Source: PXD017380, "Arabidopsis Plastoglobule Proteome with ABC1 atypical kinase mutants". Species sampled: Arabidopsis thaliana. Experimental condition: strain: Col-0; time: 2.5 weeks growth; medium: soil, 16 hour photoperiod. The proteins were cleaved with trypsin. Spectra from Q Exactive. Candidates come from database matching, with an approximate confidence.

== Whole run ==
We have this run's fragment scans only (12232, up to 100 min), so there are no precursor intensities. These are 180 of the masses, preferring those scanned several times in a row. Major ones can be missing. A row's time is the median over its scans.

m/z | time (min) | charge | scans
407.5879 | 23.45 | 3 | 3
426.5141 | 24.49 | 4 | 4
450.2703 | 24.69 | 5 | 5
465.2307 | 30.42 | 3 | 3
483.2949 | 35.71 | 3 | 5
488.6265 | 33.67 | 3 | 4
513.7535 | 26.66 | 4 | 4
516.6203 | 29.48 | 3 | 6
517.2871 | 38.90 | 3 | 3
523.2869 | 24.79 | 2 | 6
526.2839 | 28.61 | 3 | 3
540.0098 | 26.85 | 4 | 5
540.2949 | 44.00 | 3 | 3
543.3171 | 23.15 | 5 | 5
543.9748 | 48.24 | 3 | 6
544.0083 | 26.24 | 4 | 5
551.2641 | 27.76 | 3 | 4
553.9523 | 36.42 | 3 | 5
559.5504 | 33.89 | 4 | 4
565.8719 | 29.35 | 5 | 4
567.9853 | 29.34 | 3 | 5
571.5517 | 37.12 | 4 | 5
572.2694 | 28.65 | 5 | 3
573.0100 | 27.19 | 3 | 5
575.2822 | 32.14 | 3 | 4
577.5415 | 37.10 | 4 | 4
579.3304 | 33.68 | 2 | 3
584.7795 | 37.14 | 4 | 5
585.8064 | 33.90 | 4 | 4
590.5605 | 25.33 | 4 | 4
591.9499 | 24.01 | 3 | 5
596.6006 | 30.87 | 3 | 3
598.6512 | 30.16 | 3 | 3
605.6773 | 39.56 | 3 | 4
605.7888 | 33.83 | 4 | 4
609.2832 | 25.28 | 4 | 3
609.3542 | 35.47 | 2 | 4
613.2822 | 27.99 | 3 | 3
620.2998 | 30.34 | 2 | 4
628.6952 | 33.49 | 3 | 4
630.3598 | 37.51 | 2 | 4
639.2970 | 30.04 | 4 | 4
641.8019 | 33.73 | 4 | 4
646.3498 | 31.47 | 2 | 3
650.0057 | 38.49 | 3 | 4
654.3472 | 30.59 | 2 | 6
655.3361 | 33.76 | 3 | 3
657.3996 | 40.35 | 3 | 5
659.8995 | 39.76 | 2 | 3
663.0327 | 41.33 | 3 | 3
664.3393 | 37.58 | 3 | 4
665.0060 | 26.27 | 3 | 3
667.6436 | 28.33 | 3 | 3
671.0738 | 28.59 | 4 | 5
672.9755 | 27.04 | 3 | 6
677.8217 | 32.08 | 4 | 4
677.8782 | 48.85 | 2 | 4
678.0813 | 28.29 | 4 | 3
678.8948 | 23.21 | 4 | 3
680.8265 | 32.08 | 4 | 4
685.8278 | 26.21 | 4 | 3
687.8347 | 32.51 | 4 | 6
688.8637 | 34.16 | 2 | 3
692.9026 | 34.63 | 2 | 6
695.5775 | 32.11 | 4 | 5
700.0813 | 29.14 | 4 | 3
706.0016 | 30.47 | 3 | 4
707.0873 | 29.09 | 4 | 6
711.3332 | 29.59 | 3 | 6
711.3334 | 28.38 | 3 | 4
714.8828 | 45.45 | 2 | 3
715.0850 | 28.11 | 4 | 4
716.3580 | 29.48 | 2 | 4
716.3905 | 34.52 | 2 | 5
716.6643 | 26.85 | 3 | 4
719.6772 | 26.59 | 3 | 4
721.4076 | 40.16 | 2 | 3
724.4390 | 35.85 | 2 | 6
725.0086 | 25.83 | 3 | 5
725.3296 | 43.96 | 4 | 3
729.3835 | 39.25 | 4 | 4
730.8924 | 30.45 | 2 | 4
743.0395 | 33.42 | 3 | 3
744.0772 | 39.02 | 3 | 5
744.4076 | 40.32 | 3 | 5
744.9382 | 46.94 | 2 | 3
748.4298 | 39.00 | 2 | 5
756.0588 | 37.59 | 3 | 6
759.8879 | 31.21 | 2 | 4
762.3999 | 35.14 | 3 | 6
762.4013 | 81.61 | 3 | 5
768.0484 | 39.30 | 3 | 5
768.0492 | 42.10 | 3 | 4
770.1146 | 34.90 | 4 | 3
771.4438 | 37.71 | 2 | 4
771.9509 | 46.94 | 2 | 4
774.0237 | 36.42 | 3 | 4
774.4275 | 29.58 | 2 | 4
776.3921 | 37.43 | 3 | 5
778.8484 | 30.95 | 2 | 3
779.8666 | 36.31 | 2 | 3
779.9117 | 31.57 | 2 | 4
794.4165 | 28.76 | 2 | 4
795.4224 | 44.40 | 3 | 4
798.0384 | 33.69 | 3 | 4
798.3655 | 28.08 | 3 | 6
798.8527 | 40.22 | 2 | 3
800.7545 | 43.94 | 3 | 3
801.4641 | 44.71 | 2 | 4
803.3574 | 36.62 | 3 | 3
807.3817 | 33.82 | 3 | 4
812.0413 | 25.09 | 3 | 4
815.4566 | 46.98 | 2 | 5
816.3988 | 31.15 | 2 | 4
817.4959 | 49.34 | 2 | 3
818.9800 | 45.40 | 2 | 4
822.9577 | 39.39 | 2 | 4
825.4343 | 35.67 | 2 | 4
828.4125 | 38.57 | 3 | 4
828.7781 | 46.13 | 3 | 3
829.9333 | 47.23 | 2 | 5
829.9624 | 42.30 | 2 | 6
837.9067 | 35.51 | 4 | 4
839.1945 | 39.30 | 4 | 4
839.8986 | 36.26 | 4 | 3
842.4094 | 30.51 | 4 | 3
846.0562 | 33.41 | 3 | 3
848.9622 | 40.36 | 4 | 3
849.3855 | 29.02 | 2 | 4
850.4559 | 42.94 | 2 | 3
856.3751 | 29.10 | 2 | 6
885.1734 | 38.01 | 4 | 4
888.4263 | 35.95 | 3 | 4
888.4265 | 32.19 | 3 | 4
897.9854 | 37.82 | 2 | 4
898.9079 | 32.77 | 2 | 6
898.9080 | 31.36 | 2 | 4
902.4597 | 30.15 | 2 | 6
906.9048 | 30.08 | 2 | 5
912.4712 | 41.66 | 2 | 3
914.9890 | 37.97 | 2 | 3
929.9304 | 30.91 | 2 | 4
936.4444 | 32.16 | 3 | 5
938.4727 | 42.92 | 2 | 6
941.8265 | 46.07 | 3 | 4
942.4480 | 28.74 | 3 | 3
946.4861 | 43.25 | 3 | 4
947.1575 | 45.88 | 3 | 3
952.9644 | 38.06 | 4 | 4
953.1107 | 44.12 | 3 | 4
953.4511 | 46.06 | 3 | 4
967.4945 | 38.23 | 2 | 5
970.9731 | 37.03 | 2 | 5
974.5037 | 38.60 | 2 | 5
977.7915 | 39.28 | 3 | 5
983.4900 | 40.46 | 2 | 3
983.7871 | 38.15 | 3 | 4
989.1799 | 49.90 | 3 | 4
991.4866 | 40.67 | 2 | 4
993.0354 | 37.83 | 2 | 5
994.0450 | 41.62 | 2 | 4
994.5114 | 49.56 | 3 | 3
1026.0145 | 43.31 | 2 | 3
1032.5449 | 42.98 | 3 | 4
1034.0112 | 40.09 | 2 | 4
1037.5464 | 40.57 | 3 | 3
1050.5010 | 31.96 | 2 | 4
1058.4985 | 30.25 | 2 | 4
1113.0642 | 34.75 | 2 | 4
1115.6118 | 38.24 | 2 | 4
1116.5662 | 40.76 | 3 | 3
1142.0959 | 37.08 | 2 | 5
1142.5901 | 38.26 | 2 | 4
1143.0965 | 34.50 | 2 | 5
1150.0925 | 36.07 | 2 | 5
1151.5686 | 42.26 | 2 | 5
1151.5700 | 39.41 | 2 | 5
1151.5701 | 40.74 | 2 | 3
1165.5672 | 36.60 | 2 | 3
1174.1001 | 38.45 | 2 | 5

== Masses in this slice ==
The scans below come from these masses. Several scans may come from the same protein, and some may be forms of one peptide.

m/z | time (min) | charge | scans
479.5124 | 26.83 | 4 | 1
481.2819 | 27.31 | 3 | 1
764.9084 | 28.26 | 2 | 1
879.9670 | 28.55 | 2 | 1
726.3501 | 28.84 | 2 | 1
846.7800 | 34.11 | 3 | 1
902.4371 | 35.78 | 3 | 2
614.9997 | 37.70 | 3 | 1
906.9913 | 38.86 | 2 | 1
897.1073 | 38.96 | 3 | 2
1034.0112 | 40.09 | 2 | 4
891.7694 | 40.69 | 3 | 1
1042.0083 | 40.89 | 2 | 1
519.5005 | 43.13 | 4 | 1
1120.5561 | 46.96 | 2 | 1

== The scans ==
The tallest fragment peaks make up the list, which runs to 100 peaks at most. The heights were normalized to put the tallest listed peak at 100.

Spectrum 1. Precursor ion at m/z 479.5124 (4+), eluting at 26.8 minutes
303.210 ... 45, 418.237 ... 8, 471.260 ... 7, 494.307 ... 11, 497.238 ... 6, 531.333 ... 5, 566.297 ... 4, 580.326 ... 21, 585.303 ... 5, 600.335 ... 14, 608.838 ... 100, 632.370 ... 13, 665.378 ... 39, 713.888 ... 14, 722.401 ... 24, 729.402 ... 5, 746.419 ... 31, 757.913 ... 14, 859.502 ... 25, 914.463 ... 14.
Explained peaks: {"y2 +KR": 303.210, "y3 +D": 418.237, "y4 +I": 531.333, "y5 +T": 632.370, "y6 +N": 746.419, "y7 +L": 859.502, "y8²⁺ +K": 494.307, "y10²⁺ +GD": 580.326, "y11²⁺ +G": 608.838, "y12²⁺ +L": 665.378, "y13²⁺ +N": 722.401, "y14²⁺ +A": 757.913, "b12²⁺": 585.303, "y6-NH3": 729.402, "y13-NH3²⁺": 713.888, "int DKLN": 471.260}
Suggested sequence: ALESANLGGDKLNTIDKR (99%)

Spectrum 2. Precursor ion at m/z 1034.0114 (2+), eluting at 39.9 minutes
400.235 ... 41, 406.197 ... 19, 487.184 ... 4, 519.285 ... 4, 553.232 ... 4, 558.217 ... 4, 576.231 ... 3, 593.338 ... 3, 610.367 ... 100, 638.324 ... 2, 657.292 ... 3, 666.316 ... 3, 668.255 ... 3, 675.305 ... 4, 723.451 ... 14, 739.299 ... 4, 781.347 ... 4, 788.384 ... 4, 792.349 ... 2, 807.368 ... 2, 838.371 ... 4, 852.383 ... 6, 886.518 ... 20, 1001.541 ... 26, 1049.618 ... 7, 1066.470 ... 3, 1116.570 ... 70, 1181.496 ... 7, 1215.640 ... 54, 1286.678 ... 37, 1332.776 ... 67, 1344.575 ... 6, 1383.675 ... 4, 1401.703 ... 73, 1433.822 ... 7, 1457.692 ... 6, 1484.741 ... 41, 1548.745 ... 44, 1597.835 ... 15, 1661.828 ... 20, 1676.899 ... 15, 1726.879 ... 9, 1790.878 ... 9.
Explained peaks: {"y3 +PQR": 400.235, "y5 +PI": 610.367, "y6 +I": 723.451, "y7 +Y": 886.518, "y8 +D": 1001.541, "y9 +D": 1116.570, "y10 +V": 1215.640, "y11 +A": 1286.678, "y12 +D": 1401.703, "y13 +M[+15.9949]": 1548.745, "y14 +L": 1661.828, "y15 +E": 1790.878, "b3 +IYE": 406.197, "b4 +L": 519.285, "b5 +M[+15.9949]": 666.316, "b6 +D": 781.347, "b7 +A": 852.383, "b9 +VD": 1066.470, "b10 +D": 1181.496, "b11 +Y": 1344.575, "y5-NH3": 593.338, "y12-H2O": 1383.675, "y13-CH4SO": 1484.741, "y14-CH4SO": 1597.835, "y15-CH4SO": 1726.879, "b7-CH4SO": 788.384, "a5": 638.324, "int YELM[+15.9949]": 553.232}
Suggested sequence: IYELM[+15.9949]DAVDDYIPIPQR (99%)

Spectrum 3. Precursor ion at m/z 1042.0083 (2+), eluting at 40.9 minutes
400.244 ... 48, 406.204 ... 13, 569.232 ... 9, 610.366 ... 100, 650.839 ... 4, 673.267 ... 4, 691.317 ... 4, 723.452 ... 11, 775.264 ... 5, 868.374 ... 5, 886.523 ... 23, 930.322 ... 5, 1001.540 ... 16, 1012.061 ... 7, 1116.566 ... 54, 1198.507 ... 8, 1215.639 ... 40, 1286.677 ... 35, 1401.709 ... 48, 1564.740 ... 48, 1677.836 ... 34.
Compared with scan 2, the neutral mass is about 15.99 Da heavier. The peaks in common include that scan's y5, y6, y7, y8, y9, y10, y11 and y12. Moved by the same mass: that scan's b7 to 868.374, y13 to 1564.740, y14 to 1677.836.
Explained peaks: {"y5": 610.366, "y6 +I": 723.452, "y7 +Y": 886.523, "y8 +D": 1001.540, "y9 +D": 1116.566, "y10 +V": 1215.639, "y11 +A": 1286.677, "y12 +D": 1401.709, "y13 +M[+31.9898]": 1564.740, "y14 +L": 1677.836, "b3 +IYE": 406.204, "b7": 868.374, "int YELM[+31.9898]": 569.232}
Suggested sequence: IYELM[+31.9898]DAVDDYIPIPQR (90%)

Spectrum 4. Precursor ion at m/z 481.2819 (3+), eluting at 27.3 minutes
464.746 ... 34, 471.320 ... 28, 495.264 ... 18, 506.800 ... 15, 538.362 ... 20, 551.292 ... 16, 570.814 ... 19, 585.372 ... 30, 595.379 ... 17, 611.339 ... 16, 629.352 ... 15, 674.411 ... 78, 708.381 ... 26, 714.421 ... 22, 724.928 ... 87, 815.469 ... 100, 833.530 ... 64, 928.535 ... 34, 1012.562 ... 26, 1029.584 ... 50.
Explained peaks: {"y4": 471.320, "y5 +N": 585.372, "y6 +E": 714.421, "y7 +T": 815.469, "y8 +L": 928.535, "y9 +T": 1029.584, "y11²⁺ +VE": 629.352, "y9-NH3": 1012.562, "y10-H2O²⁺": 570.814}
Suggested sequence: LAVETLTENPKVK (99%)

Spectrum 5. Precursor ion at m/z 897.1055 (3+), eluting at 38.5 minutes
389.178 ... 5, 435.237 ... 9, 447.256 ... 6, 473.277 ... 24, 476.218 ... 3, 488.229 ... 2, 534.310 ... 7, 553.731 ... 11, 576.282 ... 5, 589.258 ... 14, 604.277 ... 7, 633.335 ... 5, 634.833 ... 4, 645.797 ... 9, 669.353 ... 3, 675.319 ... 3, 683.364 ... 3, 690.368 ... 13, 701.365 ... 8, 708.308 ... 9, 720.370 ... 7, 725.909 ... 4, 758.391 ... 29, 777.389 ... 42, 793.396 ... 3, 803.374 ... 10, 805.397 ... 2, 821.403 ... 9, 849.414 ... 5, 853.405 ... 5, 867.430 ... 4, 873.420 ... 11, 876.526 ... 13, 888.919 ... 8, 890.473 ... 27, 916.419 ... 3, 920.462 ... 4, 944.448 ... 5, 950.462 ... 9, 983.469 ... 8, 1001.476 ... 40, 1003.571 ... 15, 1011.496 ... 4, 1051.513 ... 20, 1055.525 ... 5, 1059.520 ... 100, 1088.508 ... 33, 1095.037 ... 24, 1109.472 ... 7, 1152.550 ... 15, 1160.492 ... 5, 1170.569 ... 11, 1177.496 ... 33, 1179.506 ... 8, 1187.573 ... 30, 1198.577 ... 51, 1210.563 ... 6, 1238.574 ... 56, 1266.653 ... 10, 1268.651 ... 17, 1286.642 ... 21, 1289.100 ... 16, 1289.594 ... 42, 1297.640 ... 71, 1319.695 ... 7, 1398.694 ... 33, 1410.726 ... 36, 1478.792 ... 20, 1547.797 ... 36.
Explained peaks: {"y4": 473.277, "y6 +PM": 701.365, "y7 +G": 758.391, "y8 +D": 873.420, "y9 +A": 944.448, "y10 +G": 1001.476, "y11 +S": 1088.508, "y12 +V": 1187.573, "y13 +V": 1286.642, "b4": 476.218, "b6 +GA": 604.277, "b7 +A": 675.319, "b8 +Q": 803.374, "b12": 1177.496, "y6-H2O": 683.364, "y10-H2O": 983.469, "y12-NH3": 1170.569, "y13-H2O": 1268.651, "b9-H2O": 916.419, "b12-NH3": 1160.492, "a6": 576.282}
Suggested sequence: NM[+15.9949]ITGAAQMDGAILVVSGADGPMPQTK (99%)

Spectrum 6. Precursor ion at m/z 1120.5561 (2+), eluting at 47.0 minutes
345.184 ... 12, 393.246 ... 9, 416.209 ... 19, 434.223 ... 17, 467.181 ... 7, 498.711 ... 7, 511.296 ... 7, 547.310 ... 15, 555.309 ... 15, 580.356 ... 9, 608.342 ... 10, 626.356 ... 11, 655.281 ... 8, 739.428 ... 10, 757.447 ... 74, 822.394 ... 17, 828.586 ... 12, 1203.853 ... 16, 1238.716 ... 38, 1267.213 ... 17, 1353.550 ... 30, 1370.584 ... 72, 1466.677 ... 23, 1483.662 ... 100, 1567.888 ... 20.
Explained peaks: {"y5": 434.223, "y6 +I": 547.310, "y8 +PI": 757.447, "b7": 822.394, "b12": 1370.584, "b13 +I": 1483.662, "y5-H2O": 416.209, "y8-H2O": 739.428, "b12-NH3": 1353.550, "int SSYE": 467.181}
Suggested sequence: ELLSSYEFNGDDIPIISGSAL (90%)

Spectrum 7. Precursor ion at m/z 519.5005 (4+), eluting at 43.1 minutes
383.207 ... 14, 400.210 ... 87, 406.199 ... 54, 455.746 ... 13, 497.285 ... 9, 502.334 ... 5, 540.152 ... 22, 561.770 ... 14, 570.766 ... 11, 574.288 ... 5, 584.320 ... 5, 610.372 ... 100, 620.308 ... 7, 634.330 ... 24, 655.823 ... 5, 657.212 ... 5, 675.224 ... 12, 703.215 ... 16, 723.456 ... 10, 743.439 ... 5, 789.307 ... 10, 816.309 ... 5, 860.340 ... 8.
Explained peaks: {"y5": 610.372, "y6 +I": 723.456, "y9²⁺ +D[+23.9581]DY": 570.766, "y10²⁺ +V": 620.308, "y11²⁺ +A": 655.823, "b3 +IYE": 406.199, "y3-NH3": 383.207, "y9-H2O²⁺": 561.770}
Suggested sequence: IYELMDAVDDYIPIPQR and an aluminium ion in place of three protons (+23.958 Da), position not fixed by the fragments (40%)

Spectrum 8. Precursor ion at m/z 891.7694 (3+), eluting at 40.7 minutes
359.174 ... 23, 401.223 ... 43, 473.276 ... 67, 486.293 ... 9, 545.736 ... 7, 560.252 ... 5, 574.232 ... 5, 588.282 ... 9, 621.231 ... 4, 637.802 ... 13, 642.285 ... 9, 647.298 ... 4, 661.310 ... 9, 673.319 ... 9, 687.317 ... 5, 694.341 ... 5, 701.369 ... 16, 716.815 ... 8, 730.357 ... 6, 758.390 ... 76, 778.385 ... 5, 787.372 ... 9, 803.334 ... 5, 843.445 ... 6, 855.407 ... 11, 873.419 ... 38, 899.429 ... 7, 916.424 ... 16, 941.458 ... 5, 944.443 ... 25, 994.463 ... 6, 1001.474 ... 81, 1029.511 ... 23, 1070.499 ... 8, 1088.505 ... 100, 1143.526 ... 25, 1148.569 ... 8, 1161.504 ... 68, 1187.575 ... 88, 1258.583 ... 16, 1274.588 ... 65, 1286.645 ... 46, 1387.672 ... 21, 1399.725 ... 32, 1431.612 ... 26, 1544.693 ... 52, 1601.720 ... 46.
Relative to scan 5, this peptide measures about 16.01 Da lighter. The peaks in common include that scan's y6, y7, y8, y9, y10, y11, y12 and y13. Moved by the same mass: scan 5's b6 to 588.282, b8 to 787.372, b12 to 1161.504.
Explained peaks: {"y4": 473.276, "y6 +PM": 701.369, "y7 +G": 758.390, "y8 +D": 873.419, "y9 +A": 944.443, "y10 +G": 1001.474, "y11 +S": 1088.505, "y12 +V": 1187.575, "y13 +V": 1286.645, "y14 +L": 1399.725, "b3 +NMI": 359.174, "b6 +TGA": 588.282, "b8 +AQ": 787.372, "b12": 1161.504, "b13 +I": 1274.588, "b14 +L": 1387.672, "y8-H2O": 855.407, "y11-H2O": 1070.499}
Suggested sequence: NMITGAAQMDGAILVVSGADGPMPQTK (90%)

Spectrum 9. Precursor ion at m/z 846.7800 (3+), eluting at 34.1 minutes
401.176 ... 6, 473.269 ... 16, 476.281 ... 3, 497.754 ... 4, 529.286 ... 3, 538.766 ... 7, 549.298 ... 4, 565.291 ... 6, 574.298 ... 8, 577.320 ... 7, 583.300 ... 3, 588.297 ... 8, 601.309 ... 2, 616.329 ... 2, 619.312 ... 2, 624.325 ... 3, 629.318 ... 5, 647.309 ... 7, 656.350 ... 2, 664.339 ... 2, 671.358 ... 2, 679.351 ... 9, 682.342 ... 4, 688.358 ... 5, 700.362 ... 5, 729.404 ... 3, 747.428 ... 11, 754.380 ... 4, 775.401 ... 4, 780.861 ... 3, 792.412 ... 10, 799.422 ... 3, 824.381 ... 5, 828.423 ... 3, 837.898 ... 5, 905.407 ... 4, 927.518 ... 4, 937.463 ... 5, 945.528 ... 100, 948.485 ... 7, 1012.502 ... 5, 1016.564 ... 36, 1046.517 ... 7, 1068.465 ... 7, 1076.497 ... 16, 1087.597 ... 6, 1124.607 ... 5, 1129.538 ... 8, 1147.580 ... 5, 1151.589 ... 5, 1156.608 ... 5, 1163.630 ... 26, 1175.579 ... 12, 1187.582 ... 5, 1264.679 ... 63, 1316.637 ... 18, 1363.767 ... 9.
Explained peaks: {"y4": 476.281, "y5 +T": 577.320, "y7 +GL": 747.428, "y9 +PT": 945.528, "y9²⁺": 473.269, "y10 +A": 1016.564, "y11 +F": 1163.630, "y12 +T": 1264.679, "y13 +V": 1363.767, "b6": 647.309, "b7 +K": 775.401, "b10 +PGM[+15.9949]": 1076.497, "b10²⁺": 538.766, "b11 +V": 1175.579, "b11²⁺": 588.297, "b13²⁺ +VT": 688.358, "y7-H2O": 729.404, "y9-H2O": 927.518, "y12-NH3²⁺": 624.325, "b12-NH3²⁺": 629.318, "b13-H2O²⁺": 679.351, "a6": 619.312}
Suggested sequence: VETGM[+15.9949]IKPGM[+15.9949]VVTFAPTGLTTEVK (90%)

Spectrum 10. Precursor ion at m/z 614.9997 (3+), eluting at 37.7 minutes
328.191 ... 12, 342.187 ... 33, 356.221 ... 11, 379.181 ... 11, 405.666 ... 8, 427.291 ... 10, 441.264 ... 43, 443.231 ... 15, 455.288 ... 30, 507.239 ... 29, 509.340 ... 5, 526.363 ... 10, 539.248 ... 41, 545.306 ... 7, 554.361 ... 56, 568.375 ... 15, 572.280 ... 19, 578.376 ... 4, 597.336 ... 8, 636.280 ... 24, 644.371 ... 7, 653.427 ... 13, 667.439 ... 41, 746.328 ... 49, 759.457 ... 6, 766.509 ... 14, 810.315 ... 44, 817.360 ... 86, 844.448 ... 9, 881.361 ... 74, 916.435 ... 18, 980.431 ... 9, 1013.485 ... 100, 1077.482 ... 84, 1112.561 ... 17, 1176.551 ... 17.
Explained peaks: {"y3 +GM[+15.9949]R": 379.181, "y4 +Q": 507.239, "y5 +E": 636.280, "y6 +C[+71.0371]": 810.315, "y6²⁺": 405.666, "y7 +A": 881.361, "y8 +V": 980.431, "y9 +P": 1077.482, "y9²⁺": 539.248, "y10 +V": 1176.551, "b4": 441.264, "b5 +L": 554.361, "b6 +I": 667.439, "b7 +V": 766.509, "y5-CH4SO": 572.280, "y6-CH4SO": 746.328, "y7-CH4SO": 817.360, "y8-CH4SO": 916.435, "y9-CH4SO": 1013.485, "y10-CH4SO": 1112.561, "a5": 526.363, "int ELI": 356.221, "int VELI": 455.288}
Suggested sequence: IVVELIVPVAC[+71.0371]EQGM[+15.9949]R (90%)

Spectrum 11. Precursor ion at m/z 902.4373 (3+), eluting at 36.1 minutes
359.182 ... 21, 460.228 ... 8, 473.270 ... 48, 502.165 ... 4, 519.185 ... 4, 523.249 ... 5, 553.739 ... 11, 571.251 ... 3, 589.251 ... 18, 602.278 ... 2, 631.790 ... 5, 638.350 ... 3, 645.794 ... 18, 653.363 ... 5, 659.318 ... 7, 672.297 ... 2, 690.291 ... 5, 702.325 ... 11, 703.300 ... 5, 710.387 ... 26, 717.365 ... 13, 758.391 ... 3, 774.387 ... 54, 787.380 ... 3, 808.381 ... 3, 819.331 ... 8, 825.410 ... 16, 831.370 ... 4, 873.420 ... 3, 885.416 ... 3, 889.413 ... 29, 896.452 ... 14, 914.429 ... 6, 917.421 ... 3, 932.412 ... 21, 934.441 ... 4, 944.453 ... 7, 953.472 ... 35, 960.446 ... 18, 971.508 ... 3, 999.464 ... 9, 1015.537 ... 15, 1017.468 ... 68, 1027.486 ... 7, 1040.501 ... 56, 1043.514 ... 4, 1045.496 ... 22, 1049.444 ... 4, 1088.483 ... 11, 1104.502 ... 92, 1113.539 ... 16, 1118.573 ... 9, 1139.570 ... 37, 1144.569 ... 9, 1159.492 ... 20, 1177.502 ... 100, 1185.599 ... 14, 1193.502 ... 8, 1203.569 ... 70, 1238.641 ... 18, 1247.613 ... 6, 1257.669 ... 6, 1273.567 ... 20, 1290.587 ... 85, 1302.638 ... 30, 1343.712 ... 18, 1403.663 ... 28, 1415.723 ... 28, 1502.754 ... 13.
Compared with scan 5, this peptide measures about 16.00 Da heavier. Recurring here: scan 5's b12 and y4. Shifted by that mass: that scan's y6 to 717.365, y7 to 774.387, y8 to 889.413, y9 to 960.446, y10 to 1017.468.
Explained peaks: {"y4": 473.270, "y6 +PM[+15.9949]": 717.365, "y7 +G": 774.387, "y8 +D": 889.413, "y9 +A": 960.446, "y10 +G": 1017.468, "y11 +S": 1104.502, "y12 +V": 1203.569, "y13 +V": 1302.638, "y14 +L": 1415.723, "b3 +NMI": 359.182, "b4 +T": 460.228, "b7 +GAA": 659.318, "b8 +Q": 787.380, "b10 +M[+15.9949]D": 1049.444, "b12 +GA": 1177.502, "b13 +I": 1290.587, "b14 +L": 1403.663, "b15 +V": 1502.754, "y6-CH4SO": 653.363, "y7-CH4SO": 710.387, "y8-CH4SO": 825.410, "y9-CH4SO": 896.452, "y10-CH4SO": 953.472, "y10-H2O": 999.464, "y11-CH4SO": 1040.501, "y12-CH4SO": 1139.570, "y13-CH4SO": 1238.641, "b6-NH3": 571.251, "b12-H2O": 1159.492, "b13-NH3": 1273.567}
Suggested sequence: NMITGAAQM[+15.9949]DGAILVVSGADGPM[+15.9949]PQTK (99%)

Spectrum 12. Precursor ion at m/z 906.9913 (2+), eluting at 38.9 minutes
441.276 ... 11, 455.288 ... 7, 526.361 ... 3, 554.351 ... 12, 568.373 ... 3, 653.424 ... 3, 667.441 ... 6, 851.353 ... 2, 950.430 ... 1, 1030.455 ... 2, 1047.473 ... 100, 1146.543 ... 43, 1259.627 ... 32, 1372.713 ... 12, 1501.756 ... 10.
Compared with scan 10, the neutral mass is about 30.01 Da lighter. Recurring here: scan 10's b5 and b6. Shifted by that mass: scan 10's y7 to 851.353, y8 to 950.430, y9 to 1047.473, y10 to 1146.543.
Explained peaks: {"y7": 851.353, "y8 +V": 950.430, "y9 +P": 1047.473, "y10 +V": 1146.543, "y11 +I": 1259.627, "y12 +L": 1372.713, "y13 +E": 1501.756, "b4": 441.276, "b5 +L": 554.351, "b6 +I": 667.441, "y9-NH3": 1030.455, "a5": 526.361, "int VELI": 455.288}
Suggested sequence: IVVELIVPVAC[+57.0215]EQGMR (90%)

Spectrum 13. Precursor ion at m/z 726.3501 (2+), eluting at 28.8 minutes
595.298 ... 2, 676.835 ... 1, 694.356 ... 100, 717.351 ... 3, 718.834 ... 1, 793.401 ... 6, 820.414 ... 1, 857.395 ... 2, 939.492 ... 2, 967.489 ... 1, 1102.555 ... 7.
Explained peaks: {"y6": 857.395, "b5": 595.298, "b7 +PQ": 820.414, "b8 +F": 967.489, "y6-CH4SO": 793.401, "prec-H2O²⁺": 717.351}
Suggested sequence: FAGYRPQFYM[+15.9949]R (85%)

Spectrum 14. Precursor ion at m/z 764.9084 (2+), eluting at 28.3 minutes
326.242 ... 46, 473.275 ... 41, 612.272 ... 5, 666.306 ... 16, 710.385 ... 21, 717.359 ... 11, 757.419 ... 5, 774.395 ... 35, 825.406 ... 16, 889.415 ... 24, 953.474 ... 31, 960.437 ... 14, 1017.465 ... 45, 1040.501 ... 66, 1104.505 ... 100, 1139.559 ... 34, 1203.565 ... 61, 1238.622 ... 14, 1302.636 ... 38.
Compared with scan 11, the neutral mass is about 1176.49 Da lighter. The peaks in common include scan 11's y6, y7, y8, y9, y10, y11, y12 and y13.
Explained peaks: {"y4": 473.275, "y6 +PM[+15.9949]": 717.359, "y7 +G": 774.395, "y8 +D": 889.415, "y9 +A": 960.437, "y10 +G": 1017.465, "y11 +S": 1104.505, "y12 +V": 1203.565, "y13 +V": 1302.636, "b3 +ILV": 326.242, "y7-CH4SO": 710.385, "y8-CH4SO": 825.406, "y10-CH4SO": 953.474, "y11-CH4SO": 1040.501}
Suggested sequence: ILVVSGADGPM[+15.9949]PQTK (80%); alternatively ILVVSGADGP[+15.9949]MPQTK (15%)
Localization is not certain.

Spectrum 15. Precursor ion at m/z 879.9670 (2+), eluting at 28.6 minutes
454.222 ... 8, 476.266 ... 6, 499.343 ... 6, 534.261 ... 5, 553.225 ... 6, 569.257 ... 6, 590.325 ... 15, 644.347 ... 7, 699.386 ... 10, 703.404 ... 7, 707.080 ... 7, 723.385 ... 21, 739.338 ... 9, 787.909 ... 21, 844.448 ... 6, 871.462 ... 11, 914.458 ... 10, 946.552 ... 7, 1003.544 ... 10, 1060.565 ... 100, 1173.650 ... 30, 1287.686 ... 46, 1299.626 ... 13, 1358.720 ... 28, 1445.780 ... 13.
Relative to scan 1, this peptide measures about 156.10 Da lighter. Moved by the same mass, divided by the ion's charge: scan 1's y5 to 476.266 (y4 here), y6 to 590.325 (y5 here), y7 to 703.404 (y6 here), y13²⁺ to 644.347 (y12²⁺ here).
Explained peaks: {"y4": 476.266, "y5 +N": 590.325, "y6 +L": 703.404, "y9 +GDK": 1003.544, "y10 +G": 1060.565, "y11 +L": 1173.650, "y12 +N": 1287.686, "y12²⁺": 644.347, "y13 +A": 1358.720, "y14 +S": 1445.780, "y14²⁺": 723.385, "y15²⁺ +E": 787.909, "y16²⁺ +L": 844.448, "b5-H2O": 454.222, "b6-NH3": 569.257, "prec-NH3²⁺": 871.462}
Suggested sequence: ALESANLGGDKLNTIDK (99%)

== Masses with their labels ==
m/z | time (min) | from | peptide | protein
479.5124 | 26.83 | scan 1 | ALESANLGGDKLNTIDKR | KAS1
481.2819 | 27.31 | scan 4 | LAVETLTENPKVK | TUFA
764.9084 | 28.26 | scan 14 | ILVVSGADGPM[+15.9949]PQTK (site uncertain) | TUFA
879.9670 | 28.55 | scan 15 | ALESANLGGDKLNTIDK | KAS1
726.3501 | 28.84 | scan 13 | FAGYRPQFYM[+15.9949]R | TUFA
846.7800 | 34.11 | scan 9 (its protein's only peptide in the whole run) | VETGM[+15.9949]IKPGM[+15.9949]VVTFAPTGLTTEVK | A1 (rests on one peptide)
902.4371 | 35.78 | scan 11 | NMITGAAQM[+15.9949]DGAILVVSGADGPM[+15.9949]PQTK | TUFA
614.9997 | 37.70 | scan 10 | IVVELIVPVAC[+71.0371]EQGM[+15.9949]R | TUFA
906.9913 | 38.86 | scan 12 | IVVELIVPVAC[+57.0215]EQGMR | TUFA
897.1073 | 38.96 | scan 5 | NM[+15.9949]ITGAAQMDGAILVVSGADGPMPQTK | TUFA
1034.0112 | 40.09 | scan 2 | IYELM[+15.9949]DAVDDYIPIPQR | TUFA
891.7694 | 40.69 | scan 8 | NMITGAAQMDGAILVVSGADGPMPQTK | TUFA
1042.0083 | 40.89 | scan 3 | IYELM[+31.9898]DAVDDYIPIPQR | TUFA
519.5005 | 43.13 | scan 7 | IYELMDAVDDYIPIPQR plus an aluminium ion in place of three protons (+23.958 Da), site not determined (only a guess) | TUFA, if the peptide is right
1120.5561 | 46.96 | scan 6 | ELLSSYEFNGDDIPIISGSAL | TUFA

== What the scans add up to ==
- Scans 1 and 15: 2 peptides of 3-oxoacyl-[acyl-carrier-protein] synthase I, chloroplastic (KAS1, P52410). These scans cover residues 142-159 of its 473 residues.
- Scans 2, 3, 4, 5, 6, 8, 10, 11, 12, 13 and 14: 7 peptides of Elongation factor Tu, chloroplastic (TUFA, P17745). These scans cover residues 158-184, 223-256, 266-282, 401-411 and 441-456 of its 476 residues. Scan 7 may belong here too.